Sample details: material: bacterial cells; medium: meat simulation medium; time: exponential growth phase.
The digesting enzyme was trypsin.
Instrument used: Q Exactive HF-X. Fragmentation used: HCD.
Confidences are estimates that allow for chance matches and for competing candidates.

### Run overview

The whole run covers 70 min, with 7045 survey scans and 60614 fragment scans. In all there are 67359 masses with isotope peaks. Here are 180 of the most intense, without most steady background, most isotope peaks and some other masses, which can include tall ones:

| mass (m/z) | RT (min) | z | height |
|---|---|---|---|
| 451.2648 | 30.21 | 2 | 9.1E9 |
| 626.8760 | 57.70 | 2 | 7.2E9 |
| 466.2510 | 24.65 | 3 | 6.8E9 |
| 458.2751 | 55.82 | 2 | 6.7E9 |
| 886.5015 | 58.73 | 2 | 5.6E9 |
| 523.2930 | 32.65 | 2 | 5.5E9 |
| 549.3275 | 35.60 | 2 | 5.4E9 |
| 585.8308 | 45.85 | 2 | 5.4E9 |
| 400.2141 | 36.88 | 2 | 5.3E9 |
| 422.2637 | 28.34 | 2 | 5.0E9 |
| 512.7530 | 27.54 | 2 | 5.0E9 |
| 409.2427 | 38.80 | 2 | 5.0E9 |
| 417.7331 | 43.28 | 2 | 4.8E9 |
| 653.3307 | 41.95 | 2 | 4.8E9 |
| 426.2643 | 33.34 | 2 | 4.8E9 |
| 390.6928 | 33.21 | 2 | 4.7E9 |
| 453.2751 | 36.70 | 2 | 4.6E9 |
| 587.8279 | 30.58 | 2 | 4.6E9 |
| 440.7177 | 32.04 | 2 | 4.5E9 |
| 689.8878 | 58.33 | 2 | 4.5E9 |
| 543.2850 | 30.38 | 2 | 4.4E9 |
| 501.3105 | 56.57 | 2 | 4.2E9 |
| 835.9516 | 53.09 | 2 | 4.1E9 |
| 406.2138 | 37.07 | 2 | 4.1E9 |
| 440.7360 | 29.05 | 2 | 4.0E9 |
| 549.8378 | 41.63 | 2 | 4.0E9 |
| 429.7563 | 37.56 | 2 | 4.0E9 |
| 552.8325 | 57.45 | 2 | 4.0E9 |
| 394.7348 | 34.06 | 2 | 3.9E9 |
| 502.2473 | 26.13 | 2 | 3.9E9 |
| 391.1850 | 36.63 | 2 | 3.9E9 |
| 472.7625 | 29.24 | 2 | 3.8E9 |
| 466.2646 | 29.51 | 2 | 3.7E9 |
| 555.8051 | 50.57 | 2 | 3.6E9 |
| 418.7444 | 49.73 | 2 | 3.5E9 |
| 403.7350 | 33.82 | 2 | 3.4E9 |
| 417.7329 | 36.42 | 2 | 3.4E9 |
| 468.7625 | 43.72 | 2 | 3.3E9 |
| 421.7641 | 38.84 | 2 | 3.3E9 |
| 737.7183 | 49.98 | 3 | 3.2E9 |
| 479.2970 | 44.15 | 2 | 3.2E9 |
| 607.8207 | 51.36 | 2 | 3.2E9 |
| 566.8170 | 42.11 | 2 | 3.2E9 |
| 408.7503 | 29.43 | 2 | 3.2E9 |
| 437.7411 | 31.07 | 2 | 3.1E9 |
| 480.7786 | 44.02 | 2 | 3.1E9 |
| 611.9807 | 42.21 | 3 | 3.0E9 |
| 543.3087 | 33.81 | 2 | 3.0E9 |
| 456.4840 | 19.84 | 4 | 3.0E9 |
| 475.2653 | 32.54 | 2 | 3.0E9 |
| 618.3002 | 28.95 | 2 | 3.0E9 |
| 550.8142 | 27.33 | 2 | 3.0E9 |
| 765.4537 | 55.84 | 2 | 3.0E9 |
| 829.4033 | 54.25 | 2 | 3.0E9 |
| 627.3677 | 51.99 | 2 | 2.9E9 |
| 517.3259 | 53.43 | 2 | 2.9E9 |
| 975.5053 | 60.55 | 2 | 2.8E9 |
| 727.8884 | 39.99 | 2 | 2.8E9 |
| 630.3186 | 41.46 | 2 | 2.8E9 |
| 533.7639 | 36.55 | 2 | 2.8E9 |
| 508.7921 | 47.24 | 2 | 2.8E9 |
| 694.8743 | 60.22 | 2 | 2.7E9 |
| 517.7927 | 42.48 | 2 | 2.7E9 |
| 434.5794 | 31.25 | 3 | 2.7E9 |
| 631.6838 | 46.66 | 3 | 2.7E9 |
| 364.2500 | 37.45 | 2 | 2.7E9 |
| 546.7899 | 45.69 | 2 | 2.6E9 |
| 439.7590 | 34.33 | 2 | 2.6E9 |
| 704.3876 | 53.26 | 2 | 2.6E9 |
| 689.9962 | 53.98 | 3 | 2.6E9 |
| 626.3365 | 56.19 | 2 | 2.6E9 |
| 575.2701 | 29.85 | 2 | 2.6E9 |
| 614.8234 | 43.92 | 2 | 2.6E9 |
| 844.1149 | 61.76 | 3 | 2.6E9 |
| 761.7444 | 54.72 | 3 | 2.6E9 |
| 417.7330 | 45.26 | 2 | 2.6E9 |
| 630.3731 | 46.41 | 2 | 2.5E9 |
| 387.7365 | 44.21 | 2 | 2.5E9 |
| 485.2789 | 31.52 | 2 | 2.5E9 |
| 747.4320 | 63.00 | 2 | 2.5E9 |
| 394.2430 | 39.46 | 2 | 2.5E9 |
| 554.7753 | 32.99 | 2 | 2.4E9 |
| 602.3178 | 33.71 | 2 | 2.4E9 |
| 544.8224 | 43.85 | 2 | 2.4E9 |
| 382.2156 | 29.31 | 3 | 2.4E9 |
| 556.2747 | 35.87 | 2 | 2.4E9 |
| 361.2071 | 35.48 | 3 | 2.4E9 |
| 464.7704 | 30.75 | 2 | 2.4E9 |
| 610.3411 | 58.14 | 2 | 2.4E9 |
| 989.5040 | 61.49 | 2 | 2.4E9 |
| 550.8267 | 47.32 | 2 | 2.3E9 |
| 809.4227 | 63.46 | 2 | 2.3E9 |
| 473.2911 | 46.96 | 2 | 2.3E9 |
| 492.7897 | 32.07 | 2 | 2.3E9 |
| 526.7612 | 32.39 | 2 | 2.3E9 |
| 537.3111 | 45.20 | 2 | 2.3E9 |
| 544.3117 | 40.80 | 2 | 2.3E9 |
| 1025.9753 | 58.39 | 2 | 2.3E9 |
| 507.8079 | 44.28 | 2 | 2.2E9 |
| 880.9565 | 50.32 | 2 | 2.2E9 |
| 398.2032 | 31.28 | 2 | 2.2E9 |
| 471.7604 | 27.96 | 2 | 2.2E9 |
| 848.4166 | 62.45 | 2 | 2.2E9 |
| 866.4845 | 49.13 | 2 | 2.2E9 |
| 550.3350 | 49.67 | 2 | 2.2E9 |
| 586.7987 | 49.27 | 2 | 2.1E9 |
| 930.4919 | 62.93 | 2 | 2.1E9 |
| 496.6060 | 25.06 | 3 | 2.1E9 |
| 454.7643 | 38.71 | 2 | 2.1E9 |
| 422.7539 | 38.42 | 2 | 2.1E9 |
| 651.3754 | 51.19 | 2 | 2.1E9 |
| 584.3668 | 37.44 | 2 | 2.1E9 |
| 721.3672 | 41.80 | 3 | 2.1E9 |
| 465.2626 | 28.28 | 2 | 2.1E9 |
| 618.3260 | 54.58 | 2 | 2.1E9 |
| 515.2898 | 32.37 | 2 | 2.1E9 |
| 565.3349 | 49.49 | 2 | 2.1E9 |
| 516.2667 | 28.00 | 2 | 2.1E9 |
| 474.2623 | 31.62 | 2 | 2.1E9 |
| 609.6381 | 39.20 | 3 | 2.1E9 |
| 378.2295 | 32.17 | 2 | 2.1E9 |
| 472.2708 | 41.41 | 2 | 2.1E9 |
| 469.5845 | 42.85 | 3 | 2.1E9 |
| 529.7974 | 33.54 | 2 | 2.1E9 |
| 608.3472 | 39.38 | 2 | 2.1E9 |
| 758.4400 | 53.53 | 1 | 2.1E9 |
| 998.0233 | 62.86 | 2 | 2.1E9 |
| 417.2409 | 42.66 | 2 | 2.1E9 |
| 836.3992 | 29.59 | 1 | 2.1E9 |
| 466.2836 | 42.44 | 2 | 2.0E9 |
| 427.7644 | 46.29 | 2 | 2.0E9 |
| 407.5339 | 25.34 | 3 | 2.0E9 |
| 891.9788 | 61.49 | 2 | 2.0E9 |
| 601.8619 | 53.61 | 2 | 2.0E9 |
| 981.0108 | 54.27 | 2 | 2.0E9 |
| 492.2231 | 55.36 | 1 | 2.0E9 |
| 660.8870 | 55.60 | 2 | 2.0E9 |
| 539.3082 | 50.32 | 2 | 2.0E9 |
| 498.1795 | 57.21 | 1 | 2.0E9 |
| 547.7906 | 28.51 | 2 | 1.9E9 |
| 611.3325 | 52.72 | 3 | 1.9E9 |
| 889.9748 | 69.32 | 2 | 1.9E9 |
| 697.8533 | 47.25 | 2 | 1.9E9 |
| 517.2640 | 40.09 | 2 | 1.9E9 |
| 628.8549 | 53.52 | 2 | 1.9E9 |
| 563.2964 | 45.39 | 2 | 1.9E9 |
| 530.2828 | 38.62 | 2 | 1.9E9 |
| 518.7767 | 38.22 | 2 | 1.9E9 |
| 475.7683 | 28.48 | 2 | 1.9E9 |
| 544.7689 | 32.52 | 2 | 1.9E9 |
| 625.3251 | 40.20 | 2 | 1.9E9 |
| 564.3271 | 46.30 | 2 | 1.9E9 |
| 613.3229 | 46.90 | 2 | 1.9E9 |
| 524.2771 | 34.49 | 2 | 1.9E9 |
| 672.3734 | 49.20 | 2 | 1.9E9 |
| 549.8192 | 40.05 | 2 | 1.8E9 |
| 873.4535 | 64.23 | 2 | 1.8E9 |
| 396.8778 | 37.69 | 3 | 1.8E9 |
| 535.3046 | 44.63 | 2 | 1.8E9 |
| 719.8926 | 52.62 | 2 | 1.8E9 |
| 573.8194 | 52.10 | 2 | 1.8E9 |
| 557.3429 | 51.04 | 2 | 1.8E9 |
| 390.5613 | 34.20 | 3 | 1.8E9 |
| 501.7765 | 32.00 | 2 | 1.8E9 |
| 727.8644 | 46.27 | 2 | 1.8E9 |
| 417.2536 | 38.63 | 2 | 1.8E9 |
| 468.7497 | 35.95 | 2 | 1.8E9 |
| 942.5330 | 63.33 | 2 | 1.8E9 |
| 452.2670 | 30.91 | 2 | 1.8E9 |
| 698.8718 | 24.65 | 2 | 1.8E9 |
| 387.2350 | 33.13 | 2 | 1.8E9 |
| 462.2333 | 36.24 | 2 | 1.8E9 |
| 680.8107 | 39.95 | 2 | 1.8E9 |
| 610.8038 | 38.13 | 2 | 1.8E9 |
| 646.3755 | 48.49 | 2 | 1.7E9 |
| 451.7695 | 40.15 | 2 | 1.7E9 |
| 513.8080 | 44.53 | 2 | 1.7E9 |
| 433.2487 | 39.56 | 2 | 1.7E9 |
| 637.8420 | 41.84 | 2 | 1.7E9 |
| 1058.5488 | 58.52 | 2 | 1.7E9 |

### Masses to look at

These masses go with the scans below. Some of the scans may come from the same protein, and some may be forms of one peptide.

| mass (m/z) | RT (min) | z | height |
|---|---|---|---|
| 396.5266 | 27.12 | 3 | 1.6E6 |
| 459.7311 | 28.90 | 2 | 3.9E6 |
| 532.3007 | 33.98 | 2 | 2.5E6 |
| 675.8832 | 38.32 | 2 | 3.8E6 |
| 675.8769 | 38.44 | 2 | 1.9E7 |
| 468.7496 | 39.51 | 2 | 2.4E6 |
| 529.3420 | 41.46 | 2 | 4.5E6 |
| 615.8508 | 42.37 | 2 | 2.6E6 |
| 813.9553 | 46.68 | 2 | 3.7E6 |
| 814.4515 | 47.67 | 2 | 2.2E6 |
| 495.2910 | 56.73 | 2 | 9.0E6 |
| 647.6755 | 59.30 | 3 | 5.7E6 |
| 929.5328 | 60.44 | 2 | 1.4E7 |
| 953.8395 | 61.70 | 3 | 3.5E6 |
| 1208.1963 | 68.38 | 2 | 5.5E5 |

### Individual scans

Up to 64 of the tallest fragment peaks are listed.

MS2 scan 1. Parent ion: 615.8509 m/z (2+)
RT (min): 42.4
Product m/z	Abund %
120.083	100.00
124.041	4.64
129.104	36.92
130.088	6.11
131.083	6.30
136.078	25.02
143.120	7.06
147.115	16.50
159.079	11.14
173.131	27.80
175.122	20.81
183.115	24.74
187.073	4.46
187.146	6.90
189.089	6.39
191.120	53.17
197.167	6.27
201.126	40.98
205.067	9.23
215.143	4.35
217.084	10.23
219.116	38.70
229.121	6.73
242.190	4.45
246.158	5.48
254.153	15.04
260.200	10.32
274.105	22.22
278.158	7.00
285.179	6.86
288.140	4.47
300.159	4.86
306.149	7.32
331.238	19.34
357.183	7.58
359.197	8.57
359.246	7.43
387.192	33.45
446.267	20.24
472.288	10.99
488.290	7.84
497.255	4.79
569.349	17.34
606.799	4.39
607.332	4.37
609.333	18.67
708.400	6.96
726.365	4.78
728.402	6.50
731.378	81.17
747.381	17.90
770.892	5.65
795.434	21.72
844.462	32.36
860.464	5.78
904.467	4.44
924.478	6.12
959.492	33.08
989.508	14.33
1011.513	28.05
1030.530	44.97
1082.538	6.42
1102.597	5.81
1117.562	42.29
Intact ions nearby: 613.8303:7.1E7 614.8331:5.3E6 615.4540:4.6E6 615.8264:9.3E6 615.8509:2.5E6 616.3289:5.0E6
Ion assignments: 147.115 is y1 +K | 278.158 is y2 +M | 747.381 is y7 | 860.464 is y8 +L | 989.508 is y9 +E | 1102.597 is y10 +I | 242.190 is b2 +KI | 129.104 is y1-H2O | 130.088 is y1-NH3 | 607.332 is prec-NH3(2+)
Putative peptide: KIELPTAAEMK
Probability correct: 90%
Other possibilities: none
Source protein: TrkH family potassium uptake protein (KIJ12_04565, A0A9Q3XU50)
Looks chimeric with: ISADIDGAELAR [z=2] - 175.122 is y1 | 201.126 is b2 | 246.158 is y2 | 359.246 is y3 | 387.192 is b4 | 488.290 is y4 | 731.378 is y7 | 844.462 is y8 | 959.492 is y9 | 1030.530 is y10 | 1117.562 is y11

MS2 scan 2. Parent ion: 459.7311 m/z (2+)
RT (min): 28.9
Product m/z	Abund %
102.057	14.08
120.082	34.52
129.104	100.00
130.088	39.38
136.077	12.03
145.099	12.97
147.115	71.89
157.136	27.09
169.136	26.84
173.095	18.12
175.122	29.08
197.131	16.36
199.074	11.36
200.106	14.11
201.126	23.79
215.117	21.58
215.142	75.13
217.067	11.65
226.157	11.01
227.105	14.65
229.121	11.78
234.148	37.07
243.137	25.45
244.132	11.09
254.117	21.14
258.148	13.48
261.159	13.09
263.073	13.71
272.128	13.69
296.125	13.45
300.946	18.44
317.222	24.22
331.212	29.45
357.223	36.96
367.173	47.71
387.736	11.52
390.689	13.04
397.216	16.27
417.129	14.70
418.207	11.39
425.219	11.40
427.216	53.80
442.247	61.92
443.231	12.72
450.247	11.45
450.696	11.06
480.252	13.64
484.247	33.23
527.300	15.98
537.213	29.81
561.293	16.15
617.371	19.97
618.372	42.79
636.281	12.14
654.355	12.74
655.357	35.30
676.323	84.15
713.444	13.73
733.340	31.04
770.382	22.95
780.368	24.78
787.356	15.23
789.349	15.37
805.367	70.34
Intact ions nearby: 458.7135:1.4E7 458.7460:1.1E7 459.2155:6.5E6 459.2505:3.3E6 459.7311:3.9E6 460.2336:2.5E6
Ion assignments: -
Putative peptide: unidentified

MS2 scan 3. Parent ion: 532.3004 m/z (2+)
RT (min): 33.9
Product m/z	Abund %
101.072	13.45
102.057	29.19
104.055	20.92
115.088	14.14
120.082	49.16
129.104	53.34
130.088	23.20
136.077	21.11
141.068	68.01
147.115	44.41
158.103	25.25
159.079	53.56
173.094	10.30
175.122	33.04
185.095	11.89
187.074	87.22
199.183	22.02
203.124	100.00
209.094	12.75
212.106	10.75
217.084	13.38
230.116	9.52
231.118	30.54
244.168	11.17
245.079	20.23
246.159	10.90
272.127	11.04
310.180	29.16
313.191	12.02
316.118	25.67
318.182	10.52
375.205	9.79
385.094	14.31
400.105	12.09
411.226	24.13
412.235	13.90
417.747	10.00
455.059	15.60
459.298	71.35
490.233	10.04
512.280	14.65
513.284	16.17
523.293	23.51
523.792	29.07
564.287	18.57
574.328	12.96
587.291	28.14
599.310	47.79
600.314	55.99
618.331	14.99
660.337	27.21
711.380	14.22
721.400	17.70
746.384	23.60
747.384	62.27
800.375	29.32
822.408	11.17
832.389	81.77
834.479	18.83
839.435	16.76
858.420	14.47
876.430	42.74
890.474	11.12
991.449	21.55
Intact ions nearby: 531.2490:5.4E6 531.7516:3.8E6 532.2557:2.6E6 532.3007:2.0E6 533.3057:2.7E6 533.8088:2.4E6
Ion assignments: 147.115 is y1 +K | 459.298 is y4 +PSK | 574.328 is y5 +D | 721.400 is y6 +F | 834.479 is y7 +L | 417.747 is y7(2+) | 230.116 is b2 +QT | 129.104 is y1-H2O | 130.088 is y1-NH3 | 212.106 is b2-H2O | 587.291 is b5-H2O | 101.072 is a1 | 523.293 is prec-H2O(2+) | 523.792 is prec-NH3(2+) | 120.082 is imm(F)
Putative peptide: QTLFDPSKK
Probability correct: 99%
Other possibilities: none
Source protein: Phage minor structural protein (C122C_0298, A0A9Q3SWU6)
Looks chimeric with: MVGDGIDEAR [z=2] - 175.122 is y1 | 231.118 is b2 | 246.159 is y2 | 375.205 is y3 | 490.233 is y4 | 660.337 is y6 | 832.389 is y8

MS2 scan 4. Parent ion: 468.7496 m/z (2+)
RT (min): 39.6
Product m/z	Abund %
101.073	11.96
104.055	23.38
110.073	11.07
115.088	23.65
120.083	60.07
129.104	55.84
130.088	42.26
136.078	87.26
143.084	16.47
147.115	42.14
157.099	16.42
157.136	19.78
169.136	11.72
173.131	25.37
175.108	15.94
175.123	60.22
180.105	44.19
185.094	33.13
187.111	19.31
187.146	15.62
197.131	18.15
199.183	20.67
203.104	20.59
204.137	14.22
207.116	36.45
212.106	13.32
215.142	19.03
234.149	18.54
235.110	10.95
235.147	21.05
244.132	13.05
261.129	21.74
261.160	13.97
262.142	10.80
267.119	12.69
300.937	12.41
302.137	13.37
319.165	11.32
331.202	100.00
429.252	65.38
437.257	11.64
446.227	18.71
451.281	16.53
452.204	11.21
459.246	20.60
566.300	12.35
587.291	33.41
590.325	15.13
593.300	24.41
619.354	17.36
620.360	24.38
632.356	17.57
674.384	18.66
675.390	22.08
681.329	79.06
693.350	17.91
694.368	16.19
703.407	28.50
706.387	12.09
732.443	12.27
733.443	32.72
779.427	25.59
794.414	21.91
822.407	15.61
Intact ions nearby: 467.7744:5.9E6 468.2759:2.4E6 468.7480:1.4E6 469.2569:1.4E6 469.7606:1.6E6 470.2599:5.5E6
Ion assignments: 147.115 is y1 +K | 234.149 is y2 +S | 331.202 is y3 +P | 446.227 is y4 +D | 593.300 is y5 +F | 706.387 is y6 +L | 129.104 is y1-H2O | 130.088 is y1-NH3 | 212.106 is b2-H2O | 587.291 is b5-H2O | 101.073 is a1 | 459.246 is prec-H2O(2+) | 120.083 is imm(F)
Putative peptide: QTLFDPSK as its M+1 isotope
Probability correct: 90%
Other possibilities: none
Source protein: Phage minor structural protein (C122C_0298, A0A9Q3SWU6)

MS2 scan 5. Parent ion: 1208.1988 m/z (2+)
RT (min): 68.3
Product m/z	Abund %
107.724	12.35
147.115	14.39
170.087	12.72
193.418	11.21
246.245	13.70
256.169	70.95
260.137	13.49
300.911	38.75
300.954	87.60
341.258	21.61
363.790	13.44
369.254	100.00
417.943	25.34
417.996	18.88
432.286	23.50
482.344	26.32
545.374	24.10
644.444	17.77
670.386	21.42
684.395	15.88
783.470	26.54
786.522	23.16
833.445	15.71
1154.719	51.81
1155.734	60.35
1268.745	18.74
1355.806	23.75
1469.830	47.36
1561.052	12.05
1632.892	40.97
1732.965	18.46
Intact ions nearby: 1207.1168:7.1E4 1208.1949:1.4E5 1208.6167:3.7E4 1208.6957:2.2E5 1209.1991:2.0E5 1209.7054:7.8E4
Ion assignments: 147.115 is y1 +K | 432.286 is y4 +ATL | 545.374 is y5 +L | 644.444 is y6 +V | 786.522 is y8 +AA | 1154.719 is y12 | 1355.806 is y14 +SN | 1469.830 is y15 +N | 1632.892 is y16 +Y | 256.169 is b3 +GVV | 369.254 is b4 +L | 482.344 is b5 +I | 684.395 is b7 +SD | 783.470 is b8 +V | 341.258 is a4
Putative peptide: GVVLISDVYNSNPTAVAAVLATLK
Probability correct: 99%
Other possibilities: none
Source protein: UDP-N-acetylmuramoyl-tripeptide--D-alanyl-D-alanine ligase (murF, A0A9Q3XTK0)

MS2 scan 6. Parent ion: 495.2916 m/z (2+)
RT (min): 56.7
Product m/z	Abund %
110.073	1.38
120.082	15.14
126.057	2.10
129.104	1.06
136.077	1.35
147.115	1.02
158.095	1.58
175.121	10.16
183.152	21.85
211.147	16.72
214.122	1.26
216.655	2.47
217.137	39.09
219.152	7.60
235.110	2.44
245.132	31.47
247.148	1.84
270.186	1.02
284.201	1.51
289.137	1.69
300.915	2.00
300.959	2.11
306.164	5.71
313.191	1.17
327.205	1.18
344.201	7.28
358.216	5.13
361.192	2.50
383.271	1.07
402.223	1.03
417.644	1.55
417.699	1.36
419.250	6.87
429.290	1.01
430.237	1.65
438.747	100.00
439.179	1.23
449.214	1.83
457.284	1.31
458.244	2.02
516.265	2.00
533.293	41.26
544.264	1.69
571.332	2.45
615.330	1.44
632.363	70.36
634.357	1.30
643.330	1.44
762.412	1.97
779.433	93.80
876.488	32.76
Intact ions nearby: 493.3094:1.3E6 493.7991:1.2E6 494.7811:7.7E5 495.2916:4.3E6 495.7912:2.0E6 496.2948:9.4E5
Ion assignments: 175.121 is y1 +R | 306.164 is y2 +M | 419.250 is y3 +L | 533.293 is y4 +N | 632.363 is y5 +V | 779.433 is y6 +F | 876.488 is y7 +P | 438.747 is y7(2+) | 211.147 is b2 +LP | 358.216 is b3 +F | 457.284 is b4 +V | 571.332 is b5 +N | 158.095 is y1-NH3 | 289.137 is y2-NH3 | 402.223 is y3-NH3 | 516.265 is y4-NH3 | 762.412 is y6-NH3 | 430.237 is y7-NH3(2+) | 183.152 is a2 | 429.290 is a4 | 214.122 is internal VN | 217.137 is internal PF-CO | 219.152 is internal FV-CO | 245.132 is internal PF | 247.148 is internal FV | 327.205 is internal VNL | 344.201 is internal PFV | 361.192 is internal FVN | 458.244 is internal PFVN | 120.082 is imm(F)
Putative peptide: LPFVNLMR
Probability correct: 99%
Other possibilities: none
Source protein: Phage minor structural protein (C122C_0298, A0A9Q3SWU6)

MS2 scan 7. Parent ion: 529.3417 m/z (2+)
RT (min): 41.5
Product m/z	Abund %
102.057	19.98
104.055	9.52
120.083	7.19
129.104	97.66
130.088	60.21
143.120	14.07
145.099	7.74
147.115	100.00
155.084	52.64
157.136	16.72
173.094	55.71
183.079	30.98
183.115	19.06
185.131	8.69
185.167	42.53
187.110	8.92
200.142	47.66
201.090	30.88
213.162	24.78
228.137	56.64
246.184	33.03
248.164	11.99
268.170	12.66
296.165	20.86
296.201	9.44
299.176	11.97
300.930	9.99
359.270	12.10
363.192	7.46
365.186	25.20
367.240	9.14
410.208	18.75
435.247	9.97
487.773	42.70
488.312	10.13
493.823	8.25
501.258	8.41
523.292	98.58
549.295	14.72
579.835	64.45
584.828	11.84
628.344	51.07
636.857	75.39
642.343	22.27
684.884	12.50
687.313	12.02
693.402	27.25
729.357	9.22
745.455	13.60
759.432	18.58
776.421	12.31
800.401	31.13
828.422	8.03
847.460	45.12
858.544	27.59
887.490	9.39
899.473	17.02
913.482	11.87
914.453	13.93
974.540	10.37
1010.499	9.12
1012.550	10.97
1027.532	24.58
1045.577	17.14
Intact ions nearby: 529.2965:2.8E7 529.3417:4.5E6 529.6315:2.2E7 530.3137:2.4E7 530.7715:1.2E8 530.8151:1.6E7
Ion assignments: 147.115 is y1 +K | 745.455 is y7 | 858.544 is y8 +L | 493.823 is y9(2+) +K | 200.142 is b2 +AK | 129.104 is y1-H2O | 130.088 is y1-NH3 | 183.115 is b2-NH3 | 296.201 is b3-NH3 | 102.057 is imm(E)
Putative peptide: AKLEIVSGLK
Probability correct: 90%
Other possibilities: none
Source protein: UDP-N-acetylmuramoyl-tripeptide--D-alanyl-D-alanine ligase (murF, A0A9Q3XTK0)
Looks chimeric with: VLANLSVDTK [z=2] - 213.162 is b2 | 248.164 is y2 | 363.192 is y3 | 549.295 is y5 | 776.421 is y7 | 847.460 is y8

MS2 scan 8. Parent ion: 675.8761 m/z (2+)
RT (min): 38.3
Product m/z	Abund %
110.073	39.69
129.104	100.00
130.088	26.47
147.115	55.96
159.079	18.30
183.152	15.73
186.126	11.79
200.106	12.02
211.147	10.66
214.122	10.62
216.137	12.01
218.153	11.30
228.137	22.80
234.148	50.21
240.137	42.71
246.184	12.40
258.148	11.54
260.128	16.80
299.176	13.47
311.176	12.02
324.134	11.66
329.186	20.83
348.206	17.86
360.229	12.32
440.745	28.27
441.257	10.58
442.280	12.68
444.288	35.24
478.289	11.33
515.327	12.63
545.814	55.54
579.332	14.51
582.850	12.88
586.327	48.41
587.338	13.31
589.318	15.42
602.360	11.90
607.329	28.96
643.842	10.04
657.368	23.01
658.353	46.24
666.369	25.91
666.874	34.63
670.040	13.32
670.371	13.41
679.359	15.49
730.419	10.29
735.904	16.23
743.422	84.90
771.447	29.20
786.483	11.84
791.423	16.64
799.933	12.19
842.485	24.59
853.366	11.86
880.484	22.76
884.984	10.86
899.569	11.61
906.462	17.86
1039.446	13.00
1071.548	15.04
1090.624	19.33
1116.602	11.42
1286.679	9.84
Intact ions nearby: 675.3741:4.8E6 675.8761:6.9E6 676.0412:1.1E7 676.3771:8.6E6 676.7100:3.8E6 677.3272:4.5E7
Ion assignments: 147.115 is y1 +K | 234.148 is y2 +S | 444.288 is y4 +PL | 515.327 is y5 +A | 743.422 is y7 +PM | 880.484 is y8 +H | 440.745 is y8(2+) | 1090.624 is y10 +PI | 545.814 is y10(2+) | 159.079 is b2 +TG | 260.128 is b3 +T | 607.329 is b6 +PIH | 906.462 is b9 +PMA | 1116.602 is b11 +PL | 129.104 is y1-H2O | 130.088 is y1-NH3 | 216.137 is y2-H2O | 587.338 is y11-H2O(2+) | 589.318 is b6-H2O | 579.332 is a6 | 666.369 is prec-H2O(2+) | 183.152 is internal PI-CO | 211.147 is internal PI | 348.206 is internal PIH | 110.073 is imm(H) | 666.874 is prec-H2O(2+)+i
Putative peptide: TGTPIHPMAPLSK as its M+1 isotope
Probability correct: 90%
Other possibilities: EGHQIIANEIVK (5%)
More than one sequence is compatible with the scan.
Source protein: Gluconokinase (gntK, A0A9Q3XST4)
Looks chimeric with: EKAVQLASEDLAGKPDNIK [z=3] - 258.148 is b2 | 329.186 is b3 | 586.327 is y5 | 771.447 is y7 | 842.485 is y8 | 1071.548 is b10 | 1286.679 is y12

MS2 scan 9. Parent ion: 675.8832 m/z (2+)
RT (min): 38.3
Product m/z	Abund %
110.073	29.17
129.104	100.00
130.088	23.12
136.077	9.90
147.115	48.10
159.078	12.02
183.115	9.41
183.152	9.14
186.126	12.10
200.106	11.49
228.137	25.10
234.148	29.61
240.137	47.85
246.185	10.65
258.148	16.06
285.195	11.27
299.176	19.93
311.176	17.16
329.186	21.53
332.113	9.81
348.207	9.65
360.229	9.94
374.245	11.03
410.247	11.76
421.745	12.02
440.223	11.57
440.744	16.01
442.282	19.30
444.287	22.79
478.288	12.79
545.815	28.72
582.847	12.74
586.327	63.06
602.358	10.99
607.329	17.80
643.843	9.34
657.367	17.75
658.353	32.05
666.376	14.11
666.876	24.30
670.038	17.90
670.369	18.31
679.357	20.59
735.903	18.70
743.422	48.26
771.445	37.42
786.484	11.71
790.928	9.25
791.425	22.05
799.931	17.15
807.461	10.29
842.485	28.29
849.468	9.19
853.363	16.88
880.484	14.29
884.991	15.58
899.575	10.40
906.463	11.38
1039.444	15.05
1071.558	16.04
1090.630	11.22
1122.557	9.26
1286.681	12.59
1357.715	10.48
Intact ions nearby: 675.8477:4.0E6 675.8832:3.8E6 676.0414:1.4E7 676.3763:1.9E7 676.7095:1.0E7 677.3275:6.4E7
Ion assignments: 147.115 is y1 +K | 246.185 is y2 +V | 602.358 is y5 +NEI | 786.484 is y7 +IA | 899.575 is y8 +I | 582.847 is y10(2+) +HQ | 129.104 is y1-H2O | 130.088 is y1-NH3 | 159.078 is a2 | 666.876 is prec-H2O(2+) | 110.073 is imm(H)
Putative peptide: EGHQIIANEIVK
Probability correct: 90%
Other possibilities: TGTPIHPMAPLSK as its M+1 isotope (10%)
More than one sequence is compatible with the scan.
Source protein: Phage minor structural protein (C122C_0298, A0A9Q3SWU6)
Looks chimeric with: EKAVQLASEDLAGKPDNIK [z=3] - 258.148 is b2 | 329.186 is b3 | 374.245 is y3 | 586.327 is y5 | 771.445 is y7 | 842.485 is y8 | 1286.681 is y12 | 1357.715 is y13

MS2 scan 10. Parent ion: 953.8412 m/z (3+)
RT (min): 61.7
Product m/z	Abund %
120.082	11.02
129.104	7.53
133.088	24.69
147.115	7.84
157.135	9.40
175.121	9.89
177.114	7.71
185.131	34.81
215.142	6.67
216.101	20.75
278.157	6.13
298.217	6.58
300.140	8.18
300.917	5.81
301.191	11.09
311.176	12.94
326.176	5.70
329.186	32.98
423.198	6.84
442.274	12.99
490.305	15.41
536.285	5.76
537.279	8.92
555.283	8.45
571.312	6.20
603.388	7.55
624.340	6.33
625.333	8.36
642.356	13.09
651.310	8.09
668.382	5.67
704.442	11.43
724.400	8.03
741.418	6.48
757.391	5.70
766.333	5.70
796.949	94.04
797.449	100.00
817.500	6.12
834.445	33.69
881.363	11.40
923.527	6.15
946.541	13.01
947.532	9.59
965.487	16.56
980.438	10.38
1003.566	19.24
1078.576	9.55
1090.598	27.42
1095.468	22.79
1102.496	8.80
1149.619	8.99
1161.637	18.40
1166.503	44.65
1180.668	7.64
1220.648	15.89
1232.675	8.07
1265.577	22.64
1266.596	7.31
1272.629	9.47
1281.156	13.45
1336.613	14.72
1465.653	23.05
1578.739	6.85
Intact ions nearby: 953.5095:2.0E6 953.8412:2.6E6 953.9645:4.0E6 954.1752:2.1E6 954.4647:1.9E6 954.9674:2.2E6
Ion assignments: 175.121 is y1 +R | 490.305 is y4 +TTI | 603.388 is y5 +I | 704.442 is y6 +T | 946.541 is y8 +NQ | 1003.566 is y9 +G | 1090.598 is y10 +S | 1161.637 is y11 +A | 1232.675 is y12 +A | 1281.156 is y24(2+) | 185.131 is b2 +IA | 298.217 is b3 +L | 1272.629 is y24-NH3(2+) | 157.135 is a2 | 216.101 is internal ASG | 326.176 is internal LPD | 120.082 is imm(F)
Putative peptide: IALPDLLGEHDFASFAASGNQTITTIR as its M+1 isotope
Probability correct: 90%
Other possibilities: none
Source protein: tRNA pseudouridine synthase A (truA, A0A9Q3SWZ4)

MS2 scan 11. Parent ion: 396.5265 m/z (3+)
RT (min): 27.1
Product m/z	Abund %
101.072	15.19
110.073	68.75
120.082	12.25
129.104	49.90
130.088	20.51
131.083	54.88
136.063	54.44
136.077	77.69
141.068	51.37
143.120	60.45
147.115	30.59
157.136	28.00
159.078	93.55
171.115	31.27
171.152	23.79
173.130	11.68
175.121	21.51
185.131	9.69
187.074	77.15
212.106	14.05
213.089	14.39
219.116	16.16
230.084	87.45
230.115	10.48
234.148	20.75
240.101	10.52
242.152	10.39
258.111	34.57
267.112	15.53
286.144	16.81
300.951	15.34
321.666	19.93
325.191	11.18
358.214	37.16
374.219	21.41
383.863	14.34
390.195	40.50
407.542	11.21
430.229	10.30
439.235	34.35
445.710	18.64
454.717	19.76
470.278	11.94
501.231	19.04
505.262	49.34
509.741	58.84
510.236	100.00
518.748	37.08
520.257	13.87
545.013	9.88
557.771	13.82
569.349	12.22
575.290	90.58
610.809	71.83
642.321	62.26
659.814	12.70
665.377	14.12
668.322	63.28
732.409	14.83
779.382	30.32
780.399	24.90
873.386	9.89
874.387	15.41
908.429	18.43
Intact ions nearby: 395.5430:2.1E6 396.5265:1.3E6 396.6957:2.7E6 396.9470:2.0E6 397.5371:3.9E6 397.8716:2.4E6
Ion assignments: 147.115 is y1 +K | 131.083 is y2(2+) +N | 358.214 is y3 +P | 665.377 is y6 +GLH | 780.399 is y7 +D | 439.235 is y8(2+) +P | 129.104 is y1-H2O | 130.088 is y1-NH3 | 430.229 is y8-H2O(2+) | 110.073 is imm(H) | 136.077 is imm(Y)
Putative peptide: YM(+15.99)PDGLHPNK
Probability correct: 99%
Other possibilities: none
Source protein: Phage minor structural protein (C122C_0298, A0A9Q3SWU6)

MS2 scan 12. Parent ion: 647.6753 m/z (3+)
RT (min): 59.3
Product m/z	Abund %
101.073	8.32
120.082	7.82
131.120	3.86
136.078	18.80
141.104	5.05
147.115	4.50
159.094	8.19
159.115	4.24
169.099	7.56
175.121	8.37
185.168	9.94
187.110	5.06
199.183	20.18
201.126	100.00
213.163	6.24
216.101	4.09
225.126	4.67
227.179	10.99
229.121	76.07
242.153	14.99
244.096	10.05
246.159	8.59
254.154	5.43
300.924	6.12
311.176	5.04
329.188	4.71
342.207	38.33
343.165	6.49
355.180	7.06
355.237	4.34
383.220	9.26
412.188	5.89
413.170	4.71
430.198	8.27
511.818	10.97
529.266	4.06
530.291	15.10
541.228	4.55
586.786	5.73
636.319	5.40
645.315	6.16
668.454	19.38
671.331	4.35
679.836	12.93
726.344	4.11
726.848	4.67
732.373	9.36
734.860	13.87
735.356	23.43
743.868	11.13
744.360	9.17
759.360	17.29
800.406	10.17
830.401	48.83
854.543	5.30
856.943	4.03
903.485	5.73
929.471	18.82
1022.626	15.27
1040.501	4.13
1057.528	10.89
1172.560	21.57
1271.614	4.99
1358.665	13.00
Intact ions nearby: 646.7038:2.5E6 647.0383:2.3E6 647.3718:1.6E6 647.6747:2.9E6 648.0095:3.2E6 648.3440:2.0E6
Ion assignments: 175.121 is y1 +R | 246.159 is y2 +A | 383.220 is y3 +H | 530.291 is y4 +F | 645.315 is y5 +D | 759.360 is y6 +N | 830.401 is y7 +A | 929.471 is y8 +V | 1057.528 is y9 +Q | 529.266 is y9(2+) | 1172.560 is y10 +D | 586.786 is y10(2+) | 636.319 is y11(2+) +V | 1358.665 is y12 +S | 679.836 is y12(2+) | 743.868 is y13(2+) +Q | 800.406 is y14(2+) +I | 856.943 is y15(2+) +I | 229.121 is b2 +DI | 342.207 is b3 +I | 1040.501 is y9-NH3 | 734.860 is y13-H2O(2+) | 735.356 is y13-NH3(2+) | 201.126 is a2 | 159.115 is internal SV-CO | 169.099 is internal SV-H2O | 187.110 is internal SV | 199.183 is internal II-CO | 216.101 is internal QS | 227.179 is internal II | 242.153 is internal IQ | 244.096 is internal DQ | 311.176 is internal IQS-H2O | 329.188 is internal IQS | 343.165 is internal VDQ | 355.237 is internal IIQ | 430.198 is internal QSVD | 101.073 is imm(Q) | 120.082 is imm(F)
Putative peptide: DIIIQSVDQVANDFHAR
Probability correct: 99%
Other possibilities: none
Source protein: tRNA pseudouridine synthase A (truA, A0A9Q3SWZ4)

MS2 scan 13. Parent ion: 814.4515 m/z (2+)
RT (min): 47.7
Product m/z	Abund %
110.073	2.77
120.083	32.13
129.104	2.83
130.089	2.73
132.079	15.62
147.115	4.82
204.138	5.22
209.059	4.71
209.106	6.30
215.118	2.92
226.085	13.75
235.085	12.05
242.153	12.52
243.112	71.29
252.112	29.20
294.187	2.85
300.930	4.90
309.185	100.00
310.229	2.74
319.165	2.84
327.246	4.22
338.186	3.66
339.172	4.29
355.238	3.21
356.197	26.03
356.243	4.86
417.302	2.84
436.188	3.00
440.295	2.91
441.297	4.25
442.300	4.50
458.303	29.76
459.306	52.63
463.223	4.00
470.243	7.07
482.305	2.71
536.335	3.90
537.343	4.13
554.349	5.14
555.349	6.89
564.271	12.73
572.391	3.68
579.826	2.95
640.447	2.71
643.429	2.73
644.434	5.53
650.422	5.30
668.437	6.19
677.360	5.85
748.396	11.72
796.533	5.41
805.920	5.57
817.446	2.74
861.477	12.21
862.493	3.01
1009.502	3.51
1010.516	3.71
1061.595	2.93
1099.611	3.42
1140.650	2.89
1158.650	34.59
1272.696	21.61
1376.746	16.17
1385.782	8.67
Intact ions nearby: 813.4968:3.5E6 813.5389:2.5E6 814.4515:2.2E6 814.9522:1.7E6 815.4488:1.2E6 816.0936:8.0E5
Ion assignments: 147.115 is y1 +K | 204.138 is y2 +G | 319.165 is y3 +N(+0.98) | 463.223 is y5 +GS | 564.271 is y6 +T | 677.360 is y7 +I | 748.396 is y8 +A | 861.477 is y9 +I | 1061.595 is y11 +TV | 1158.650 is y12 +P | 579.826 is y12(2+) | 1272.696 is y13 +N | 1385.782 is y14 +I | 243.112 is b2 +NQ | 356.197 is b3 +I | 470.243 is b4 +N | 129.104 is y1-H2O | 130.089 is y1-NH3 | 1140.650 is y12-H2O | 226.085 is b2-NH3 | 338.186 is b3-H2O | 339.172 is b3-NH3 | 862.493 is b8-H2O | 215.118 is a2 | 482.305 is internal PTVIA
Putative peptide: NQINPTVIAITGSN(+0.98)GK
Probability correct: 99%
Other possibilities: none
Source protein: a variant or close relative of UDP-N-acetylmuramoyl-tripeptide--D-alanyl-D-alanine ligase (murF, A0A9Q3XTK0)

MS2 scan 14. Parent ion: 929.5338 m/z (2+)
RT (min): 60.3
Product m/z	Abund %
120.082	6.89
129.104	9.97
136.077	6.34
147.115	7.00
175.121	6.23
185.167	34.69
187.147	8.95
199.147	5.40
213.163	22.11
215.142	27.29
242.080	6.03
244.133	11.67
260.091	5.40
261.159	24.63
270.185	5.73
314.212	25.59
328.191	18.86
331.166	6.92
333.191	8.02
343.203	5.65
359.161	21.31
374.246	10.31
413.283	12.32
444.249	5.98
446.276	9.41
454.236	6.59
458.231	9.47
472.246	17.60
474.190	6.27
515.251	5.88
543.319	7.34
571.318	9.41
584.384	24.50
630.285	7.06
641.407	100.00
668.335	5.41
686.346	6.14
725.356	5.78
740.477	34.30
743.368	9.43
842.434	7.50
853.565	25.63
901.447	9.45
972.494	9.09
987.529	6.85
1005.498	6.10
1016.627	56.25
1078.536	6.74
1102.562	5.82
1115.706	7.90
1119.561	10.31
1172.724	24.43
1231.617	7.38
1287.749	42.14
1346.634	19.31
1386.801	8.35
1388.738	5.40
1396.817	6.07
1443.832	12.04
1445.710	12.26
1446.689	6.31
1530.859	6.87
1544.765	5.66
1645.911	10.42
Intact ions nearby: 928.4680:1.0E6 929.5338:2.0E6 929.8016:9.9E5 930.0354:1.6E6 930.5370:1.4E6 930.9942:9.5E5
Ion assignments: 147.115 is y1 +K | 261.159 is y2 +N | 374.246 is y3 +L | 584.384 is y5 +PL | 641.407 is y6 +G | 740.477 is y7 +V | 853.565 is y8 +L | 1016.627 is y9 +Y | 1115.706 is y10 +V | 1172.724 is y11 +G | 1287.749 is y12 +D | 1386.801 is y13 +V | 1443.832 is y14 +G | 1530.859 is y15 +S | 1645.911 is y16 +D | 213.163 is b2 +VL | 328.191 is b3 +D | 472.246 is b5 +SG | 571.318 is b6 +V | 686.346 is b7 +D | 743.368 is b8 +G | 842.434 is b9 +V | 1005.498 is b10 +Y | 129.104 is y1-H2O | 244.133 is y2-NH3 | 454.236 is b5-H2O | 668.335 is b7-H2O | 725.356 is b8-H2O | 185.167 is a2 | 444.249 is a5 | 543.319 is a6 | 242.080 is internal DSG-H2O | 260.091 is internal DSG | 270.185 is internal LVG | 359.161 is internal DSGV | 136.077 is imm(Y)
Putative peptide: VLDSGVDGVYLVGPLLNK
Probability correct: 99%
Other possibilities: none
Source protein: UDP-N-acetylmuramoyl-tripeptide--D-alanyl-D-alanine ligase (murF, A0A9Q3XTK0)

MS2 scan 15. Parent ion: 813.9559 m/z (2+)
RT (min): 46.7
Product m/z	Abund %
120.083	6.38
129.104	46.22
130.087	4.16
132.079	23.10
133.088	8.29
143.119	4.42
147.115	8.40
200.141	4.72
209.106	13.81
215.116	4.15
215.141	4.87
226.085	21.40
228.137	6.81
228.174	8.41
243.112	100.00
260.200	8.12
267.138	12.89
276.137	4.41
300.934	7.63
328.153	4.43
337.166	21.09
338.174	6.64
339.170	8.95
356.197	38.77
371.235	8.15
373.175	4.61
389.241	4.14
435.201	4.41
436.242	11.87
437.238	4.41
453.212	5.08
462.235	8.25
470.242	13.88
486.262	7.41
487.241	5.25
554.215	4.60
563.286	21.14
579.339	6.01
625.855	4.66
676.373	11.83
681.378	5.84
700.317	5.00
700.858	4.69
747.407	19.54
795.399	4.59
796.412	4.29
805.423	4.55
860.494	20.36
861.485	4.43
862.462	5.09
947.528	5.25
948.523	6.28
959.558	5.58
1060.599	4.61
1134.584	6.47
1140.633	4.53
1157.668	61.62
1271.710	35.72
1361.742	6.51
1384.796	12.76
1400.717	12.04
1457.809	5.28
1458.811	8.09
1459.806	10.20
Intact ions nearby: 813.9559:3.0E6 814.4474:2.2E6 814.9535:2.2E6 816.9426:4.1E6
Against scan 13, the neutral mass is about 0.99 Da lighter. Shared peaks include that scan's b2, b3, b4 and y1. Moved by the same mass: scan 13's y5 to 462.235, y6 to 563.286, y7 to 676.373, y8 to 747.407, y9 to 860.494.
Ion assignments: 147.115 is y1 +K | 462.235 is y5 | 563.286 is y6 +T | 676.373 is y7 +I | 747.407 is y8 +A | 860.494 is y9 +I | 959.558 is y10 +V | 1157.668 is y12 +PT | 579.339 is y12(2+) | 1271.710 is y13 +N | 1384.796 is y14 +I | 243.112 is b2 +NQ | 356.197 is b3 +I | 470.242 is b4 +N | 129.104 is y1-H2O | 130.087 is y1-NH3 | 1140.633 is y12-NH3 | 226.085 is b2-NH3 | 339.170 is b3-NH3 | 453.212 is b4-NH3 | 215.116 is a2 | 200.141 is internal IN-CO | 215.141 is internal IT | 228.137 is internal IN
Putative peptide: NQINPTVIAITGSNGK
Probability correct: 99%
Other possibilities: none
Source protein: a variant or close relative of UDP-N-acetylmuramoyl-tripeptide--D-alanyl-D-alanine ligase (murF, A0A9Q3XTK0)

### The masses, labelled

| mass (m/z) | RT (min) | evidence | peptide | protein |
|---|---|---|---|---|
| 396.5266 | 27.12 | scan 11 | YM(+15.99)PDGLHPNK | Phage minor structural protein (A0A9Q3SWU6) |
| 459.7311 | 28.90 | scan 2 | no label | - |
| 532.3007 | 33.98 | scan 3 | QTLFDPSKK | Phage minor structural protein (A0A9Q3SWU6) |
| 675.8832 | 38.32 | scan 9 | EGHQIIANEIVK | Phage minor structural protein (A0A9Q3SWU6) |
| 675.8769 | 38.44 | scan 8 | TGTPIHPMAPLSK as its M+1 isotope | gntK |
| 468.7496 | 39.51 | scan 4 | QTLFDPSK as its M+1 isotope | Phage minor structural protein (A0A9Q3SWU6) |
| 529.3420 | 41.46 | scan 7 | AKLEIVSGLK | murF |
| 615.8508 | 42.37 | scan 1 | KIELPTAAEMK | TrkH family potassium uptake protein (A0A9Q3XU50) |
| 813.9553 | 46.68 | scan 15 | NQINPTVIAITGSNGK | a variant or close relative of murF |
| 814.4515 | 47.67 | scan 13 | NQINPTVIAITGSN(+0.98)GK | a variant or close relative of murF |
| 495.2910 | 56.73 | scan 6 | LPFVNLMR | Phage minor structural protein (A0A9Q3SWU6) |
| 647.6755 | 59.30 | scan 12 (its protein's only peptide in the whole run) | DIIIQSVDQVANDFHAR | truA (rests on one peptide) |
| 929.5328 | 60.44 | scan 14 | VLDSGVDGVYLVGPLLNK | murF |
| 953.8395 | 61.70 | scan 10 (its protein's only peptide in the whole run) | IALPDLLGEHDFASFAASGNQTITTIR as its M+1 isotope | truA (rests on one peptide) |
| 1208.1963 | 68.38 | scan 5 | GVVLISDVYNSNPTAVAAVLATLK | murF |

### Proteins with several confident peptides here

- Scans 3, 4, 6, 9 and 11: 5 peptides of Phage minor structural protein (C122C_0298, A0A9Q3SWU6). These scans cover residues 186-202 and 208-229 of its 237 residues.
- Scans 5, 7, 13, 14 and 15: 4 peptides of UDP-N-acetylmuramoyl-tripeptide--D-alanyl-D-alanine ligase (murF, A0A9Q3XTK0) or of its close relatives.
- Scans 10 and 12: 2 peptides of tRNA pseudouridine synthase A (truA, A0A9Q3SWZ4). These scans cover residues 94-110 and 150-176 of its 255 residues.